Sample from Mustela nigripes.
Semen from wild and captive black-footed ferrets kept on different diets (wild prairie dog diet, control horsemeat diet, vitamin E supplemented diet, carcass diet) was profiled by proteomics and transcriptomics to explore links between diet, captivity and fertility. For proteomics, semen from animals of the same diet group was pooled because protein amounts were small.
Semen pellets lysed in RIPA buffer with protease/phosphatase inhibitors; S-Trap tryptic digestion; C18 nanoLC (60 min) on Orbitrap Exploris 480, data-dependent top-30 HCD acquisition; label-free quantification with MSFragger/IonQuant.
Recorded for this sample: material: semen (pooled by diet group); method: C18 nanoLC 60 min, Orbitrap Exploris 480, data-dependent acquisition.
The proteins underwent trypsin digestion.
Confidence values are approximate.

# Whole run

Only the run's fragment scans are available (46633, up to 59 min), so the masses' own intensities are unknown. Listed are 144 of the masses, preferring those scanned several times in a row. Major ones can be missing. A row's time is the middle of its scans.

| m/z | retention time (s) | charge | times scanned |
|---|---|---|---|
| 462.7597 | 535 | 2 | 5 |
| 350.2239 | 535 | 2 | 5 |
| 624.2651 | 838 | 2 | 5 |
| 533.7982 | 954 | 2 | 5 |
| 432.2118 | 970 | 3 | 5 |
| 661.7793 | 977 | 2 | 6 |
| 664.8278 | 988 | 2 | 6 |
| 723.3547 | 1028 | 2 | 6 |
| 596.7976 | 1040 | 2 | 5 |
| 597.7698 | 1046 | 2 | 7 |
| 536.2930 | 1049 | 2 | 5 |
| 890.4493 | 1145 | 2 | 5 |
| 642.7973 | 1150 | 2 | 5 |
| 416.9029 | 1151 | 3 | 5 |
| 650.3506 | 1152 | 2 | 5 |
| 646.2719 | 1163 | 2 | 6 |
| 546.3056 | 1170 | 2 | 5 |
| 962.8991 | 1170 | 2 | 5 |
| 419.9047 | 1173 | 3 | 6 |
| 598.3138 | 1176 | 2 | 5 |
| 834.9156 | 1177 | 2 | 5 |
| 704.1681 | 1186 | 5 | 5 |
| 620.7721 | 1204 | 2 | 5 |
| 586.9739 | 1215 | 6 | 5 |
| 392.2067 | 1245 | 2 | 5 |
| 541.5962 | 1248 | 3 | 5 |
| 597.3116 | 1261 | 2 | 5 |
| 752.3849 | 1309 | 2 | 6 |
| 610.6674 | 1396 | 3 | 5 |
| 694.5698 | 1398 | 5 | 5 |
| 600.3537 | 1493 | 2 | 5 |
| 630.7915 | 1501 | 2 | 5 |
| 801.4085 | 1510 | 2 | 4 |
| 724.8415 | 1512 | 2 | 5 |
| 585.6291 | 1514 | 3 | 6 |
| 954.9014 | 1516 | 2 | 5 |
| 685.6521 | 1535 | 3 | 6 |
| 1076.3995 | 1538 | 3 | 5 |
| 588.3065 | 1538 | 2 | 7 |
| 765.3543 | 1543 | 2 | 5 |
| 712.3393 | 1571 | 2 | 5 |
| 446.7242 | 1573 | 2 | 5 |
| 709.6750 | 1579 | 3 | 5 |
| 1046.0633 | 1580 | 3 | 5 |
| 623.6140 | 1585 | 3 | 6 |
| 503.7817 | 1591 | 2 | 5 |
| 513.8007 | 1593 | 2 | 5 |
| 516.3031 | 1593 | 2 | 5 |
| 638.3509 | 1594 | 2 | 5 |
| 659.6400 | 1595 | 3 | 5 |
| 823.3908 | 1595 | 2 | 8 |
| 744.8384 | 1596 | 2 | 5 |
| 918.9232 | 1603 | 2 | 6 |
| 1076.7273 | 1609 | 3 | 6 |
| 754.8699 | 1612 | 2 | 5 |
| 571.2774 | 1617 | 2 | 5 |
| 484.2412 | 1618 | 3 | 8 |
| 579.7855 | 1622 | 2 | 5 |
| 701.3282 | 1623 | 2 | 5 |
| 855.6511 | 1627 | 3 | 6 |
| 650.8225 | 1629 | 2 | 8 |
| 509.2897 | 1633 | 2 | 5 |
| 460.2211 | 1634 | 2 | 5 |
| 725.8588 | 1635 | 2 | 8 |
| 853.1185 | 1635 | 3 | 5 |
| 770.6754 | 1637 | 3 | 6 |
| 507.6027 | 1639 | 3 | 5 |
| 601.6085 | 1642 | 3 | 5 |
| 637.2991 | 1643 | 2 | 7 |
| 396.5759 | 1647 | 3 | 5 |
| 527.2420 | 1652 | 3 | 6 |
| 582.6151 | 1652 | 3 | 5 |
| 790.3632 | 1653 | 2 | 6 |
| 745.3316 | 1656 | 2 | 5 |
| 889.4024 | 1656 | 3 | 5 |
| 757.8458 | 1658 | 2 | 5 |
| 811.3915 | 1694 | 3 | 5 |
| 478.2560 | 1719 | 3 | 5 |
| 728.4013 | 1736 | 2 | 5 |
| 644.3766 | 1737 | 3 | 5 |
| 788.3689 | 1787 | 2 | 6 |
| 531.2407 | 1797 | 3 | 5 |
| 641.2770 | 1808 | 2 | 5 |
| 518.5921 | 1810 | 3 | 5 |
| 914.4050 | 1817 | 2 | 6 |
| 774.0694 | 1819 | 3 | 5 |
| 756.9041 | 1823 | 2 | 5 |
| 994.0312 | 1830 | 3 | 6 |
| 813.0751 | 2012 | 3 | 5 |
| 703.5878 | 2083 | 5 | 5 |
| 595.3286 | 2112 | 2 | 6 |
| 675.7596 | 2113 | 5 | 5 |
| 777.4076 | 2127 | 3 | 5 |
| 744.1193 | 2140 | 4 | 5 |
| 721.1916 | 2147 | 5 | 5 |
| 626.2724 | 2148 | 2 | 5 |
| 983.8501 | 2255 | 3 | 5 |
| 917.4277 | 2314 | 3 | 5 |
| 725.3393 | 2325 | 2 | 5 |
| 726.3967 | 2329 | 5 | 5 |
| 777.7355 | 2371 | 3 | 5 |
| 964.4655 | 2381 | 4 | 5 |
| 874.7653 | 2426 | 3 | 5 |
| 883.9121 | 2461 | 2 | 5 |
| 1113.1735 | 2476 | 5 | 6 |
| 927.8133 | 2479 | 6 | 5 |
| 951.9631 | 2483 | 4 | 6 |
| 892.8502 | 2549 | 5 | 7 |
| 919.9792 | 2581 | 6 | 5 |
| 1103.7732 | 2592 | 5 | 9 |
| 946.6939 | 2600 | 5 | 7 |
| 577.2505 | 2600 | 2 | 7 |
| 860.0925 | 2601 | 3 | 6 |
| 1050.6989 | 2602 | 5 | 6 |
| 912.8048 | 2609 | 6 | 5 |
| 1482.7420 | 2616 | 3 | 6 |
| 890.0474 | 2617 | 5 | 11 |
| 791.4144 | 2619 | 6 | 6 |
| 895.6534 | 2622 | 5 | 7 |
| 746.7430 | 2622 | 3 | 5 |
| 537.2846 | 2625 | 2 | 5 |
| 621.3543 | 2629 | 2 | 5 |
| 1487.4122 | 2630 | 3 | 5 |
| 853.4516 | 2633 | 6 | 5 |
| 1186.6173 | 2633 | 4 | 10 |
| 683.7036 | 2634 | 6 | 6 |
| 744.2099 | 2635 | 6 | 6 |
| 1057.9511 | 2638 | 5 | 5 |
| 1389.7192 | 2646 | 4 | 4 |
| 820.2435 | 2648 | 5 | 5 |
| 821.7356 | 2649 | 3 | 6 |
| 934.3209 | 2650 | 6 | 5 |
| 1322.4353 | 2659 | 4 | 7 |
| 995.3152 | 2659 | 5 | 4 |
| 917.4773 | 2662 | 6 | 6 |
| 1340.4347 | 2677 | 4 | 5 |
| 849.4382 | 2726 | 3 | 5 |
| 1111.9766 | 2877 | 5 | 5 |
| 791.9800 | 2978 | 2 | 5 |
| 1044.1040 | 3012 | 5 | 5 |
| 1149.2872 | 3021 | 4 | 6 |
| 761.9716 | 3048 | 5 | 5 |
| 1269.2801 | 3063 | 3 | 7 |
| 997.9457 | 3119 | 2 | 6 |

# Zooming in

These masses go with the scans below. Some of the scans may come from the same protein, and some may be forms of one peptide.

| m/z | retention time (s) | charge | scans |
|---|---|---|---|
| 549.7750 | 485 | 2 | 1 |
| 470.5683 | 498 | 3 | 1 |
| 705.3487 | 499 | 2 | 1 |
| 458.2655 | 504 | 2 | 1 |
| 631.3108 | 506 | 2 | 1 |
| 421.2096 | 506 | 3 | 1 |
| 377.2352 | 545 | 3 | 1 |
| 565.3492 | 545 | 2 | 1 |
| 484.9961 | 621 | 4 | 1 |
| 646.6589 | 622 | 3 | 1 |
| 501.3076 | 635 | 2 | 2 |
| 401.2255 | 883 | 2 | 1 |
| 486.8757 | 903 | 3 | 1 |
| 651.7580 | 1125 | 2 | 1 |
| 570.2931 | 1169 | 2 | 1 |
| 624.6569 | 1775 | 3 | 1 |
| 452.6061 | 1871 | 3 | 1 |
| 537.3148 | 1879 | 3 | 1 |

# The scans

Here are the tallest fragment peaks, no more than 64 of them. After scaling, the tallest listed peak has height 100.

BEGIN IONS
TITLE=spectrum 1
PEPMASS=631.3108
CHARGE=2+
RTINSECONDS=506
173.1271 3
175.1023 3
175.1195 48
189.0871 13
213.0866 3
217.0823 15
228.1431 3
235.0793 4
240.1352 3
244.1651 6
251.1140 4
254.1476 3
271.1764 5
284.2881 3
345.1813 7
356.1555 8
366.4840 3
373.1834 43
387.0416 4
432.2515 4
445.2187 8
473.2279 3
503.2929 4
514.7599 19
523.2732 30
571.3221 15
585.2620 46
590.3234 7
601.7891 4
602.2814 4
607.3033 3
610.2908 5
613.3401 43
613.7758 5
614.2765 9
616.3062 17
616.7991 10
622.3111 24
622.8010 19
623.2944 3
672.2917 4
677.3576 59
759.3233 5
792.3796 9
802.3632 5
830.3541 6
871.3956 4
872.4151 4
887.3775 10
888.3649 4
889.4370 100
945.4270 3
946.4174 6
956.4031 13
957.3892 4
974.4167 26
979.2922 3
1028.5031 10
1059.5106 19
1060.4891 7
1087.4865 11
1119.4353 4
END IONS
What each peak is:
  889.4370 y9
  677.3576 y7
  175.1195 y1
  585.2620 b5
  373.1834 b3
  523.2732 y10^2
  974.4167 b10
  622.3111 precursor-H2O^2
  514.7599 y10-NH3^2
  1059.5106 a11
  622.8010 precursor-NH3^2
  217.0823 b2
  189.0871 a2
  956.4031 b10-H2O
  1087.4865 b11
  887.3775 b9
  1028.5031 y10-NH3
  792.3796 y8
  356.1555 b3-NH3
  445.2187 y9^2
  590.3234 y6
  345.1813 a3
  830.3541 b8
  946.4174 a10
  802.3632 a8
  271.1764 y2-NH3
  759.3233 b7
  872.4151 y9-NH3
  672.2917 b6
  957.3892 b10-NH3
  503.2929 y5
  432.2515 y4
  213.0866 int PD
Best hit: SERPDSSAGSIR (near certain, 99%)

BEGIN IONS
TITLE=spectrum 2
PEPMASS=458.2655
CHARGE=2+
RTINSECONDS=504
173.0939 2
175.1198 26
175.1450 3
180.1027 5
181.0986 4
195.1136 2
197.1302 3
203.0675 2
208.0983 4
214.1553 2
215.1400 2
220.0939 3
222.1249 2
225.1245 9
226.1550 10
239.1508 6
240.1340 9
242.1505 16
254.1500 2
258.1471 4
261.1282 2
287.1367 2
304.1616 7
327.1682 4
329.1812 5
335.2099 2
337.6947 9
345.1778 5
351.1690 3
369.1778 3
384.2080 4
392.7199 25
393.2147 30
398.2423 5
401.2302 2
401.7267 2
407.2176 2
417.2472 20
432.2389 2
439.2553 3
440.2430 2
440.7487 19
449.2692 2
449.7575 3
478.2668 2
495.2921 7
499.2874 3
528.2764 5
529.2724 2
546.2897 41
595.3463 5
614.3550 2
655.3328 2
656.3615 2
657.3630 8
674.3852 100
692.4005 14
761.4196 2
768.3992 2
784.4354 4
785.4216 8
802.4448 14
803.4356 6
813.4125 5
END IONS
What each peak is:
  674.3852 y5
  546.2897 y4
  393.2147 y6-NH3^2
  175.1198 y1
  392.7199 y6-H2O^2
  417.2472 y3
  242.1505 b2
  802.4448 y6
  225.1245 b2-NH3
  240.1340 int KE-H2O
  337.6947 y5^2
  785.4216 y6-NH3
  657.3630 y5-NH3
  304.1616 y2
  528.2764 y4-H2O
  595.3463 b5-NH3
  329.1812 y5-NH3^2
  258.1471 int KE
  784.4354 y6-H2O
  449.7575 precursor-NH3^2
  499.2874 b4
  214.1553 a2
  287.1367 y2-NH3
  401.7267 y6^2
Best hit: LQKEIER (near certain, 99%)

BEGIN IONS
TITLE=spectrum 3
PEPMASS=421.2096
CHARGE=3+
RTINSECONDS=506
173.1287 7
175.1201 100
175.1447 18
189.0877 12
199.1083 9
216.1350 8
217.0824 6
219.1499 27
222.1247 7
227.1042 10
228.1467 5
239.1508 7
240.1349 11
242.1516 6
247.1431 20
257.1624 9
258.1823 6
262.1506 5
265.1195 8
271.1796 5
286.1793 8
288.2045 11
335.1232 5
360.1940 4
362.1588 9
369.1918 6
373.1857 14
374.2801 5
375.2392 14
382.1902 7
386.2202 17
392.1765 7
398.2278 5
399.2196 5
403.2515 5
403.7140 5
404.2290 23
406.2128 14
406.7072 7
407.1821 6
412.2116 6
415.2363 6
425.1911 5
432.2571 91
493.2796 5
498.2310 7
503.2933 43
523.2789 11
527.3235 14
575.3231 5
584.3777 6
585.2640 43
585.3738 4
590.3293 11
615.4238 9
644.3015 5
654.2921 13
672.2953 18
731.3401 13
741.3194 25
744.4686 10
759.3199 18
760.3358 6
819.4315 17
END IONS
The same neutral mass as scan 1, in a different charge state and at about the same time. The peaks in common include that scan's b5, b6, b7, y1, y4, y5, y6 and y10^2.
What each peak is:
  175.1201 y1
  432.2571 y4
  503.2933 y5
  585.2640 b5
  741.3194 b7-H2O
  672.2953 b6
  759.3199 b7
  373.1857 b3
  375.2392 y3
  654.2921 b6-H2O
  189.0877 a2
  288.2045 y2
  523.2789 y10^2
  590.3293 y6
  227.1042 b4-NH3^2
  498.2310 int ERPD
  415.2363 y4-NH3
  369.1918 int RPD
  217.0824 b2
  271.1796 y2-NH3
  644.3015 a6
Best hit: SERPDSSAGSIR (near certain, 99%)

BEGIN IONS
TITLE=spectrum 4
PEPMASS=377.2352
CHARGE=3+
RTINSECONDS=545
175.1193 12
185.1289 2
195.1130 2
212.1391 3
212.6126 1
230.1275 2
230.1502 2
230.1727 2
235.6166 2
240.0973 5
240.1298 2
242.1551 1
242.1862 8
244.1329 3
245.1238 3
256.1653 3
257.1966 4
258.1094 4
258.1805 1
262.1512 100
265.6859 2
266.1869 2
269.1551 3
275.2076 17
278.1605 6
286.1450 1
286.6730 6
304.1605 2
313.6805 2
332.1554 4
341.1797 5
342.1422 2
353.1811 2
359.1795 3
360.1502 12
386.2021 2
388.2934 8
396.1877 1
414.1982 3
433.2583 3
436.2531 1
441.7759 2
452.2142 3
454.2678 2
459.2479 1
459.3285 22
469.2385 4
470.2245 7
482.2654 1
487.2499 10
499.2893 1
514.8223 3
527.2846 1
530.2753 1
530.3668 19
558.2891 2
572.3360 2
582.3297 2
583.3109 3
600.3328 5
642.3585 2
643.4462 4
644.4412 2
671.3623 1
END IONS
What each peak is:
  459.3285 y4
  530.3668 y5
  275.2076 y2
  487.2499 b4
  388.2934 y3
  470.2245 b4-NH3
  600.3328 b5
  341.1797 b3-H2O
  257.1966 y2-H2O
  469.2385 b4-H2O
  643.4462 y6
  583.3109 b5-NH3
  244.1329 b4^2
  212.1391 b2-H2O
  256.1653 int LAA
  514.8223 y9^2
  386.2021 int KEQ
  230.1502 b2
  235.6166 b4-NH3^2
  582.3297 b5-H2O
  265.6859 y5^2
  441.7759 y8-H2O^2
  572.3360 a5
  499.2893 int KEQL
  671.3623 b6
  258.1805 y2-NH3
Best hit: TKEQLAALKK (near certain, 99%)

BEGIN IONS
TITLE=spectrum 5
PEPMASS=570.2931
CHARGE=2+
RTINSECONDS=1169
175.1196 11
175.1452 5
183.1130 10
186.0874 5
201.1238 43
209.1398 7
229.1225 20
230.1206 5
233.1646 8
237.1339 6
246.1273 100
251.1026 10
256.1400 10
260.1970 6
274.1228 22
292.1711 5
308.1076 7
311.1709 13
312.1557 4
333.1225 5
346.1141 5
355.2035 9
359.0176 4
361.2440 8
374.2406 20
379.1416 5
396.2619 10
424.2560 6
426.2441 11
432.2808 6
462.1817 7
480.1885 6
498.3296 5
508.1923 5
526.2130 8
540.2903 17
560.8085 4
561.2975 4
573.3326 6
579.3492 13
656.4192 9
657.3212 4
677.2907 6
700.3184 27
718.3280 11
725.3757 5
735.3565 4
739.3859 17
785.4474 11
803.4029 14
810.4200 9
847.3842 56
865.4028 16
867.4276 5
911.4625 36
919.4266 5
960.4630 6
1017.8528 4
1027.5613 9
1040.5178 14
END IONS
What each peak is:
  201.1238 a2
  911.4625 y8
  229.1225 b2
  739.3859 y6
  1040.5178 y9
  579.3492 y5
  810.4200 y7
  361.2440 y3
  260.1970 y2
  480.1885 int TAC(cam)F
  432.2808 y4
  379.1416 int AC(cam)F
  333.1225 int TAC(cam)
  312.1557 b3-H2O
Best hit: VETAC(cam)FATIK (near certain, 99%)

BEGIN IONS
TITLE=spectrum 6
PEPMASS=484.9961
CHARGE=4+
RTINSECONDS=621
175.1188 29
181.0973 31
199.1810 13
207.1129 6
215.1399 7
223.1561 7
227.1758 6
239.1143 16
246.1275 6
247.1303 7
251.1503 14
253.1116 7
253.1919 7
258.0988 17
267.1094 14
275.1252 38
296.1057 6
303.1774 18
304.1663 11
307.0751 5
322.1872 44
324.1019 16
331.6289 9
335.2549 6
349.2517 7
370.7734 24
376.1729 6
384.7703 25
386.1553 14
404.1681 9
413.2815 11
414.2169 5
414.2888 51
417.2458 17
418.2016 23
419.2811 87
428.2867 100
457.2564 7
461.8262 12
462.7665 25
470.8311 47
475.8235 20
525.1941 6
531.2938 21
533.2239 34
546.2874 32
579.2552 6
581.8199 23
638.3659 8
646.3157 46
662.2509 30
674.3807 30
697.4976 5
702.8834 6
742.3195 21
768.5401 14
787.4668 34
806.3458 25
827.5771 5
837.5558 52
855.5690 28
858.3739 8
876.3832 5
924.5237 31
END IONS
What each peak is:
  275.1252 b2
  787.4668 y6
  546.2874 y4
  924.5237 y7
  662.2509 b5
  674.3807 y5
  175.1188 y1
  462.7665 y7^2
  581.8199 y9^2
  531.2938 y8^2
  417.2458 y3
  386.1553 b3-H2O
  267.1094 b4^2
  404.1681 b3
  331.6289 b5^2
  858.3739 b7-H2O
  638.3659 y10^2
  247.1303 a2
  525.1941 int HEEE
  376.1729 a3
  702.8834 y11^2
  876.3832 b7
Best hit: HHEEEITHHLKEIER (near certain, 99%)

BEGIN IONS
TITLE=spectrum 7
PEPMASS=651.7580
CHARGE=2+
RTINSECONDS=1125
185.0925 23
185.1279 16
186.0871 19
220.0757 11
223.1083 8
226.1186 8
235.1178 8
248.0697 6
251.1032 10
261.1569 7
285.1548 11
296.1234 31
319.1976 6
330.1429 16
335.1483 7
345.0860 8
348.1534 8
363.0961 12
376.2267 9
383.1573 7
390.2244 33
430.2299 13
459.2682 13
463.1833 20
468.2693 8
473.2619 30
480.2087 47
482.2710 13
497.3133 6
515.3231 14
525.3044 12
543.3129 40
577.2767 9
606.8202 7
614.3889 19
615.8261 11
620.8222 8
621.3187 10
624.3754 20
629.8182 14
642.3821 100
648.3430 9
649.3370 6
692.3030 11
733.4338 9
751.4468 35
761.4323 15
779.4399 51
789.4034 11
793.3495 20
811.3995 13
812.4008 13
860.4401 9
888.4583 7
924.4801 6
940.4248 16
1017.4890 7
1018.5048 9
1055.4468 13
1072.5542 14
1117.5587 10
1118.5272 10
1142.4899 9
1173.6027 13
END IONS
What each peak is:
  793.3495 y6
  940.4248 y7
  1055.4468 y8
  363.0961 b3
  692.3030 y5
  220.0757 a2
  577.2767 y4
  345.0860 b3-H2O
  335.1483 y2
  248.0697 b2
Best hit: C(cam)SDFTDEIC(cam)R (very likely, 90%)

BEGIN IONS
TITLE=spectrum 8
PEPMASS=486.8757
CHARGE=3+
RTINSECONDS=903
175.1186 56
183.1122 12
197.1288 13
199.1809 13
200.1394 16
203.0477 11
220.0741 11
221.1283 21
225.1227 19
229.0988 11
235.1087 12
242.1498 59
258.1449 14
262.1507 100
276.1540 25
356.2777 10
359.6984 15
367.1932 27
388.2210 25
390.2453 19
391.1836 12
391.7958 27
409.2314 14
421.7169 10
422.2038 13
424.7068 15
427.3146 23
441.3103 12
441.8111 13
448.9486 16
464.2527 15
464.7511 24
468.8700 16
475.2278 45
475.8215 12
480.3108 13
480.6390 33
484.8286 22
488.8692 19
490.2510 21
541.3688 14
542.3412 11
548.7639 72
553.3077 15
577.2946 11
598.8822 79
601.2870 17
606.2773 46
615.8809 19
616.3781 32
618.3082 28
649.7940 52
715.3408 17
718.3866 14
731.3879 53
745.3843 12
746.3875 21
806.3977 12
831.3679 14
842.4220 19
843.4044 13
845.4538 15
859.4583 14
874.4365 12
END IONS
What each peak is:
  548.7639 y8^2
  175.1186 y1
  649.7940 y10^2
  606.2773 y9^2
  475.2278 y7^2
  367.1932 y5^2
  424.7068 y6^2
  831.3679 y6-NH3
  220.0741 a2
Best hit: C(cam)SDFTDEIC(cam)RR (near certain, 99%)

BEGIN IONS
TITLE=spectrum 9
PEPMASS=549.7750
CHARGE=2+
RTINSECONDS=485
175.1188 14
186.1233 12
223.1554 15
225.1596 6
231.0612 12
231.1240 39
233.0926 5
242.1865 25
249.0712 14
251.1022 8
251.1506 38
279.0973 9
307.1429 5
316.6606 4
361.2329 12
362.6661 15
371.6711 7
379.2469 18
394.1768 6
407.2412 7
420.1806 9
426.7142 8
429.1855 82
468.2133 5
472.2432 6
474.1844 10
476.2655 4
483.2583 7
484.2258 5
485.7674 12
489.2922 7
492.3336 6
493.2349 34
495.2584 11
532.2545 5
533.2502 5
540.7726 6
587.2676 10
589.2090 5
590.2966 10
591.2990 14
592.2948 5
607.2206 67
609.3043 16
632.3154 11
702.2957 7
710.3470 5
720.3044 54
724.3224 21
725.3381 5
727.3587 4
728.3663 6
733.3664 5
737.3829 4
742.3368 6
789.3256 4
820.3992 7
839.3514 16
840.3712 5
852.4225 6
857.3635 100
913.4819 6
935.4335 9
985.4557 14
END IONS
What each peak is:
  857.3635 y7
  429.1855 y7^2
  607.2206 y5
  720.3044 y6
  251.1506 int HL
  493.2349 y8^2
  242.1865 b2
  379.2469 b3
  839.3514 y7-H2O
  223.1554 int HL-CO
  985.4557 y8
  249.0712 y2
  361.2329 b3-H2O
  231.0612 y2-H2O
  474.1844 int KDDD
  420.1806 y7-H2O^2
  483.2583 b8^2
  702.2957 y6-H2O
  225.1596 b2-NH3
  492.3336 b4
  540.7726 precursor-H2O^2
  472.2432 int LKDD
  589.2090 y5-H2O
  484.2258 y8-H2O^2
Best hit: IKHLKDDDD (near certain, 99%)

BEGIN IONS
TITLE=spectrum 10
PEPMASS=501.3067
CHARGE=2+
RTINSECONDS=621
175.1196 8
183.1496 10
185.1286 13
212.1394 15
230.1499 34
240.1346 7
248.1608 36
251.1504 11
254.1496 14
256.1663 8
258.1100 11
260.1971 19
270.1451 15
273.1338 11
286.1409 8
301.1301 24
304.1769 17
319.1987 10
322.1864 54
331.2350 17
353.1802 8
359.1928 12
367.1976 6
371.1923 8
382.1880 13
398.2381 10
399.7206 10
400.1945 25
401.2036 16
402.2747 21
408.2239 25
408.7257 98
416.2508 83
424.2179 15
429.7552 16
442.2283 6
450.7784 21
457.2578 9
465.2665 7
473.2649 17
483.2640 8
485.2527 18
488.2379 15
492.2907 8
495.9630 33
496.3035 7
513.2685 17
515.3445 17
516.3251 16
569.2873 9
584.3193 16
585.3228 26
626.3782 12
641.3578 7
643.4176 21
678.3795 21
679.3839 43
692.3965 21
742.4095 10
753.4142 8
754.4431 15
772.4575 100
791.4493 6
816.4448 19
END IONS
Against scan 4, the neutral mass is about 128.08 Da lighter. Recurring here: scan 4's b2. Shifted by that mass, divided by the ion's charge: scan 4's y4 to 331.2350 (y3 here), y5 to 402.2747 (y4 here), y9^2 to 450.7784 (y8^2 here).
What each peak is:
  772.4575 y7
  230.1499 b2
  643.4176 y6
  402.2747 y4
  450.7784 y8^2
  260.1971 y2
  331.2350 y3
  754.4431 y7-H2O
  212.1394 b2-H2O
  359.1928 b3
  742.4095 b7
  371.1923 int EQL
  353.1802 int EQL-H2O
  256.1663 int LAA
  442.2283 int EQLA
Best hit: TKEQLAALK (very likely, 90%)
Further peaks fit a co-eluting peptide: ALHYVPATK (2+), giving b2 185.1286, y2 248.1608, y3 319.1987, b3 322.1864, y4 416.2508, b4 485.2527, b5 584.3193, y6 678.3795

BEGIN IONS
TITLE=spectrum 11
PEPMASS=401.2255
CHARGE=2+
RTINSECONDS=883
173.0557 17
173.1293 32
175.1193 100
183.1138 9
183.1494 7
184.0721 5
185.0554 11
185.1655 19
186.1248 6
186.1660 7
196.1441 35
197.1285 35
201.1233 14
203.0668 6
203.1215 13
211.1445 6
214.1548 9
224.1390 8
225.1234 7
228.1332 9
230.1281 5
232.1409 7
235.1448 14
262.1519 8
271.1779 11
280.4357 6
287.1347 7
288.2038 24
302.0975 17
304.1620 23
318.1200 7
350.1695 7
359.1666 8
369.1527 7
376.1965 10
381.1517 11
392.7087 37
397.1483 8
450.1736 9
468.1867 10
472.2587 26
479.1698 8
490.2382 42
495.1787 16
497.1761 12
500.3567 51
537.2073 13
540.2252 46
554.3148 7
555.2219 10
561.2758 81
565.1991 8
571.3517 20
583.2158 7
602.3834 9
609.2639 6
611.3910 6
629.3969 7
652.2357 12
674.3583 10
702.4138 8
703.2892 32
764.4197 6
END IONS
What each peak is:
  175.1193 y1
  500.3567 y4
  288.2038 y2
  173.0557 b2
  302.0975 b3
  271.1779 y2-NH3
  629.3969 y5
  611.3910 y5-H2O
Best hit: DGEVILR (very likely, 90%)

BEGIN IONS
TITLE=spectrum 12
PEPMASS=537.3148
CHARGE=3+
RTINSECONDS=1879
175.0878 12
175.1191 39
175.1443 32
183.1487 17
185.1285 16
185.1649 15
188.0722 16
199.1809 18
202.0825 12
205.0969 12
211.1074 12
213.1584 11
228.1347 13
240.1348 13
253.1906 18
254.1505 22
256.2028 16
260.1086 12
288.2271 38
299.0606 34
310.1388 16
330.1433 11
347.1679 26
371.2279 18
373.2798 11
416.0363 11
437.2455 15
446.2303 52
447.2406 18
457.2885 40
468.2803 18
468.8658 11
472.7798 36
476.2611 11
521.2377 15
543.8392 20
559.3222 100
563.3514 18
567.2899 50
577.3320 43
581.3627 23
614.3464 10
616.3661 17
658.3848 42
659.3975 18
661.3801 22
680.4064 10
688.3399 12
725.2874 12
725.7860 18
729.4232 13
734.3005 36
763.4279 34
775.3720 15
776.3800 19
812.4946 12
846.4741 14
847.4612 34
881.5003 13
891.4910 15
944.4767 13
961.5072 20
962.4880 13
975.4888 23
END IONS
What each peak is:
  559.3222 y5
  446.2303 y4
  658.3848 y6
  175.1191 y1
  347.1679 y3
  581.3627 b5
  371.2279 b3
  468.2803 b4
  563.3514 b5-H2O
  240.1348 b2-H2O
  729.4232 y7
  881.5003 b8
  330.1433 y3-NH3
Best hit: EKIPIVSNAVLVGDR (near certain, 99%)

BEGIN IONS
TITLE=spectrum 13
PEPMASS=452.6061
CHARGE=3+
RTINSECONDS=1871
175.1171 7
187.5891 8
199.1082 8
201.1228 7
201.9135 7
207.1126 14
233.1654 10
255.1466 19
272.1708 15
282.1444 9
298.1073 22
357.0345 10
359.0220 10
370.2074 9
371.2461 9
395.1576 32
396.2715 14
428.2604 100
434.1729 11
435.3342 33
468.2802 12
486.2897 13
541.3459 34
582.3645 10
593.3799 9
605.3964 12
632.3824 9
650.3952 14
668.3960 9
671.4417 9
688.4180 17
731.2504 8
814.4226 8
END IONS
What each peak is:
  428.2604 y4
  541.3459 y5
  255.1466 y2-NH3
  688.4180 y6
  272.1708 y2
  650.3952 b6-H2O
  371.2461 y3
  668.3960 b6
  199.1082 int PT
  175.1171 y1
  201.1228 a2
Best hit: EVKPTIFLGVPR (near certain, 99%)

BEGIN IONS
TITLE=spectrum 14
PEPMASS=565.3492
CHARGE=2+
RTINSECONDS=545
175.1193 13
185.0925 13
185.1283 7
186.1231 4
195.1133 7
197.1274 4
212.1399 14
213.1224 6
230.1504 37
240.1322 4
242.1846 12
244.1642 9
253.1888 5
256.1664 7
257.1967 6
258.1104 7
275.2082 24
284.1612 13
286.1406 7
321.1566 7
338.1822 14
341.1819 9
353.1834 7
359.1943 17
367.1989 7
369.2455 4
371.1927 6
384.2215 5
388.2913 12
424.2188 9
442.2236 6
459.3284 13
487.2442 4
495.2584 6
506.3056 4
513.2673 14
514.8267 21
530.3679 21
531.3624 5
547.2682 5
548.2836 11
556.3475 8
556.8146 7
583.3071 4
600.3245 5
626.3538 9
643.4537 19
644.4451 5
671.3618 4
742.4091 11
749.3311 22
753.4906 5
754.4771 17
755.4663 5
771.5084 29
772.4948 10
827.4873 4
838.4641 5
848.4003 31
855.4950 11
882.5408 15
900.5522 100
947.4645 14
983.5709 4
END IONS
Same neutral mass as scan 4, in a different charge state and at about the same time. The peaks in common include that scan's b2, b4, y2, y3, y4, y5, y6 and y9^2.
What each peak is:
  900.5522 y8
  230.1504 b2
  771.5084 y7
  275.2082 y2
  530.3679 y5
  514.8267 y9^2
  643.4537 y6
  359.1943 b3
  754.4771 y7-NH3
  882.5408 y8-H2O
  212.1399 b2-H2O
  459.3284 y4
  242.1846 int LK
  388.2913 y3
  855.4950 b8
  742.4091 b7
  341.1819 b3-H2O
  556.3475 precursor-H2O^2
  256.1664 int LAA
  185.1283 int LA
  258.1104 int EQ
  353.1834 int EQL-H2O
  257.1967 y2-H2O
  371.1927 int EQL
  213.1224 b2-NH3
  384.2215 int QLAA
  838.4641 b8-NH3
  506.3056 y9-NH3^2
  583.3071 b5-NH3
  487.2442 b4
Best hit: TKEQLAALKK (near certain, 99%)

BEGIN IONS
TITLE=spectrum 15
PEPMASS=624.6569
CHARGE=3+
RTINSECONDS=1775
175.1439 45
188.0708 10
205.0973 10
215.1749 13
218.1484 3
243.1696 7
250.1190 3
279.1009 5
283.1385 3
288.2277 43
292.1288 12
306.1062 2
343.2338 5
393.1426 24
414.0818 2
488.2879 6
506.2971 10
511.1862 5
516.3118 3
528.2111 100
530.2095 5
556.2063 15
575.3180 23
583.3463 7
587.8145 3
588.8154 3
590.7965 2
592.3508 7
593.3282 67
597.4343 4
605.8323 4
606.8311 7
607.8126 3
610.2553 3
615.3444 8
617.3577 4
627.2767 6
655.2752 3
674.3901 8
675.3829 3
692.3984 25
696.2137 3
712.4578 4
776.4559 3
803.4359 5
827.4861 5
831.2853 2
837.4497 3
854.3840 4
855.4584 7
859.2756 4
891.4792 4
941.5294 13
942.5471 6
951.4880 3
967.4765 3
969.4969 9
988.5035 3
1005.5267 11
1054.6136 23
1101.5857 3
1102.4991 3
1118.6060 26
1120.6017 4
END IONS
What each peak is:
  803.4359 y8
  854.3840 b8
  617.3577 y7
  218.1484 y2
  516.3118 y6
Best hit: GVMLSHDNITWTAGAVAK selected as M+1 (likely, 75%)

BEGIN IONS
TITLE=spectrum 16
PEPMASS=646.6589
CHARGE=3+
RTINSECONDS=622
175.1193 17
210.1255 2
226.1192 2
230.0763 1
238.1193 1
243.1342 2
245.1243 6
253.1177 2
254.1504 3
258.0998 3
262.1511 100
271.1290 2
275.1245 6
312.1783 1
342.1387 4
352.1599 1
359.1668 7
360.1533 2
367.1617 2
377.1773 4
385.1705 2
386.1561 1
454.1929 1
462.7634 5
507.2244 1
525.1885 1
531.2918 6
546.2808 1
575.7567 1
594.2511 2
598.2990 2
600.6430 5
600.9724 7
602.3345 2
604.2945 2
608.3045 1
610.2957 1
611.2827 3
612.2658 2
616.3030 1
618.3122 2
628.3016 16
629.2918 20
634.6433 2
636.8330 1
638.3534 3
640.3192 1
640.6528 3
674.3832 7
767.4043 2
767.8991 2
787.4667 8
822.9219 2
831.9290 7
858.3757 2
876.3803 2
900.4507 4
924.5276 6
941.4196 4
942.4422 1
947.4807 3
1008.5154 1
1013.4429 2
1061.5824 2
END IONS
What each peak is:
  175.1193 y1
  787.4667 y6
  674.3832 y5
  831.9290 y13^2
  924.5276 y7
  275.1245 b2
  531.2918 y8^2
  462.7634 y7^2
  900.4507 y14^2
  258.0998 b4-H2O^2
  638.3534 y10^2
  640.6528 precursor-NH3^3
  876.3803 b7
  822.9219 y13-H2O^2
  767.8991 y12^2 iso1
  1013.4429 b8
  1061.5824 y8
  858.3757 b7-H2O
  767.4043 y12^2
  575.7567 b9^2
  386.1561 b3-H2O
  546.2808 y4
  507.2244 b8^2
  640.3192 precursor-H2O^3
Best hit: HHEEEITHHLKEIER selected as M+1 (near certain, 99%)

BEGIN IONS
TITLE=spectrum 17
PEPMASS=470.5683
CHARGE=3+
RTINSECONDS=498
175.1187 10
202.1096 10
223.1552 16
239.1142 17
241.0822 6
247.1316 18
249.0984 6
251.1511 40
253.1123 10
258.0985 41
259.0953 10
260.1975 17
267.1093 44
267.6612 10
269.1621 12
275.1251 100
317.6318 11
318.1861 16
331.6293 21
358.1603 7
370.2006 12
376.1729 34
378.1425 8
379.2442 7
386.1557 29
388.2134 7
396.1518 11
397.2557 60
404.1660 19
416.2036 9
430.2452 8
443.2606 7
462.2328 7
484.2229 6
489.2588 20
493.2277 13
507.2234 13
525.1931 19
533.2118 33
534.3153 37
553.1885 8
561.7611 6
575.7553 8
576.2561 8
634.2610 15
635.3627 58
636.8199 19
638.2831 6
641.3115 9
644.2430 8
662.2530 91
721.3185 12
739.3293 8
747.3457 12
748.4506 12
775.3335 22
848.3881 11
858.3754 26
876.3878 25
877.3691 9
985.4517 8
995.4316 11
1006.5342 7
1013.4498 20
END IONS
Relative to scan 6, the neutral mass is about 527.27 Da lighter. Shared peaks include scan 6's b2, b3, b4^2, b5, b5^2 and b7. Shifted by that mass, divided by the ion's charge: that scan's y6 to 260.1975 (y2 here), y7 to 397.2557 (y3 here), y8^2 to 267.6612 (y4^2 here), y9^2 to 318.1861 (y5^2 here).
What each peak is:
  275.1251 b2
  662.2530 b5
  397.2557 y3
  635.3627 y5
  267.1093 b4^2
  251.1511 int HL
  534.3153 y4
  376.1729 a3
  533.2118 b4
  386.1557 b3-H2O
  858.3754 b7-H2O
  876.3878 b7
  775.3335 b6
  331.6293 b5^2
  1013.4498 b8
  489.2588 int ITHH
  525.1931 int HEEE
  404.1660 b3
  636.8199 y10^2
  247.1316 a2
  260.1975 y2
  239.1142 int TH
  223.1552 int HL-CO
  318.1861 y5^2
  634.2610 a5
  507.2234 b8^2
  748.4506 y6
  747.3457 a6
  848.3881 a7
  995.4316 b8-H2O
  396.1518 int HEE
  267.6612 y4^2
  576.2561 b9^2 iso1
  985.4517 a8
  644.2430 b5-H2O
  378.1425 int HEE-H2O
  430.2452 y7-H2O^2
  575.7553 b9^2
  1006.5342 y8
  379.2442 y3-H2O
Best hit: HHEEEITHHLK (near certain, 99%)

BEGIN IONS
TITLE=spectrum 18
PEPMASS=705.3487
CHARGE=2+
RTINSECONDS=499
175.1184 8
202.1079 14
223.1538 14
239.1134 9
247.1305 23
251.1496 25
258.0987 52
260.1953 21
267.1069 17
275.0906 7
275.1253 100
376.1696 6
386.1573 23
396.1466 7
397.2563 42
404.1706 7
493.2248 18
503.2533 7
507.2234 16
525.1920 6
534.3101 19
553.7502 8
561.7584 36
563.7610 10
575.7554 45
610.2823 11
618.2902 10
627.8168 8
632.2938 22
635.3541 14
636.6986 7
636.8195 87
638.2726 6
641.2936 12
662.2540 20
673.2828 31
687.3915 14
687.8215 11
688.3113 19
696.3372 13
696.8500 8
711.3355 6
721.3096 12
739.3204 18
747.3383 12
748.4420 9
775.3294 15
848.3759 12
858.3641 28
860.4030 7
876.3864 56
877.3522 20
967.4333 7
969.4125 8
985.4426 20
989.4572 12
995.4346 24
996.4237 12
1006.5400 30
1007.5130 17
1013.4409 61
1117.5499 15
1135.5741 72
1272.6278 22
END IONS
The same neutral mass as scan 17, in a different charge state and at about the same time. The peaks in common include scan 17's b9^2, y2, y3, y4, y5, y6, y8 and y10^2.
What each peak is:
  275.1253 b2
  636.8195 y10^2
  1135.5741 y9
  1013.4409 b8
  876.3864 b7
  575.7554 b9^2
  397.2563 y3
  1006.5400 y8
  858.3641 b7-H2O
  251.1496 int HL
  995.4346 b8-H2O
  247.1305 a2
  386.1573 b3-H2O
  632.2938 b10^2
  1272.6278 y10
  260.1953 y2
  985.4426 a8
  662.2540 b5
  534.3101 y4
  267.1069 int HE
  507.2234 b8^2
  1117.5499 y9-H2O
  775.3294 b6
  635.3541 y5
  223.1538 int HL-CO
  696.3372 precursor-H2O^2
  747.3383 a6
  748.4420 y6
  239.1134 int TH
  696.8500 precursor-NH3^2
  627.8168 y10-H2O^2
  404.1706 b3
  525.1920 int HEEE
  376.1696 a3
Best hit: HHEEEITHHLK (near certain, 99%)

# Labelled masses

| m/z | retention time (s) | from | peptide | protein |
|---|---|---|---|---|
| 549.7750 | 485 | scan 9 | IKHLKDDDD | ATP5IF1 |
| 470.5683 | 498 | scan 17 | HHEEEITHHLK | ATP5IF1 |
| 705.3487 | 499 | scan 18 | HHEEEITHHLK | ATP5IF1 |
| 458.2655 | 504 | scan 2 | LQKEIER | ATP5IF1 |
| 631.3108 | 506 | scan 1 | SERPDSSAGSIR | ATP5IF1 |
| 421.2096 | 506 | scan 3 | SERPDSSAGSIR | ATP5IF1 |
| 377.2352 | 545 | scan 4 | TKEQLAALKK | ATP5IF1 |
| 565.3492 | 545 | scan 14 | TKEQLAALKK | ATP5IF1 |
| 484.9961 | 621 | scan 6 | HHEEEITHHLKEIER | ATP5IF1 |
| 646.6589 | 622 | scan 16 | HHEEEITHHLKEIER selected as M+1 | ATP5IF1 |
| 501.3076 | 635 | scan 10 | TKEQLAALK | ATP5IF1 |
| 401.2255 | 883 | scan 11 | DGEVILR | Long-chain-fatty-acid--CoA ligase ACSBG2 (A0A8U0T3B3) |
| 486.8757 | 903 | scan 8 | C(cam)SDFTDEIC(cam)RR | IDH3A |
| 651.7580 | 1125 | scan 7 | C(cam)SDFTDEIC(cam)R | IDH3A |
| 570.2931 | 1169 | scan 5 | VETAC(cam)FATIK | IDH3A |
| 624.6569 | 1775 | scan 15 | GVMLSHDNITWTAGAVAK selected as M+1 (uncertain) | Long-chain-fatty-acid--CoA ligase ACSBG2 (A0A8U0T3B3), if the peptide is right |
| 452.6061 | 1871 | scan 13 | EVKPTIFLGVPR | Long-chain-fatty-acid--CoA ligase ACSBG2 (A0A8U0T3B3) |
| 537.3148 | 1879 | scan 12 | EKIPIVSNAVLVGDR | Long-chain-fatty-acid--CoA ligase ACSBG2 (A0A8U0T3B3) |

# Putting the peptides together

- Scans 1, 2, 3, 4, 6, 9, 10, 14, 16, 17 and 18: 7 peptides of ATPase inhibitor, mitochondrial (ATP5IF1, M3YVR5, Mustela putorius). These scans cover residues 27-38, 60-91 and 96-104 of its 104 residues.
- Scans 5, 7 and 8: 3 peptides of Isocitrate dehydrogenase [NAD] subunit, mitochondrial (IDH3A, A0A8U0UQ78, Mustela putorius). These scans cover residues 366-375 and 390-400 of its 405 residues.
- Scans 11, 12 and 13: 3 peptides of Long-chain-fatty-acid--CoA ligase ACSBG2 (LOC101686059, A0A8U0T3B3, Mustela putorius). These scans cover residues 52-58, 334-345 and 559-573 of its 690 residues. Scan 15 may belong here too.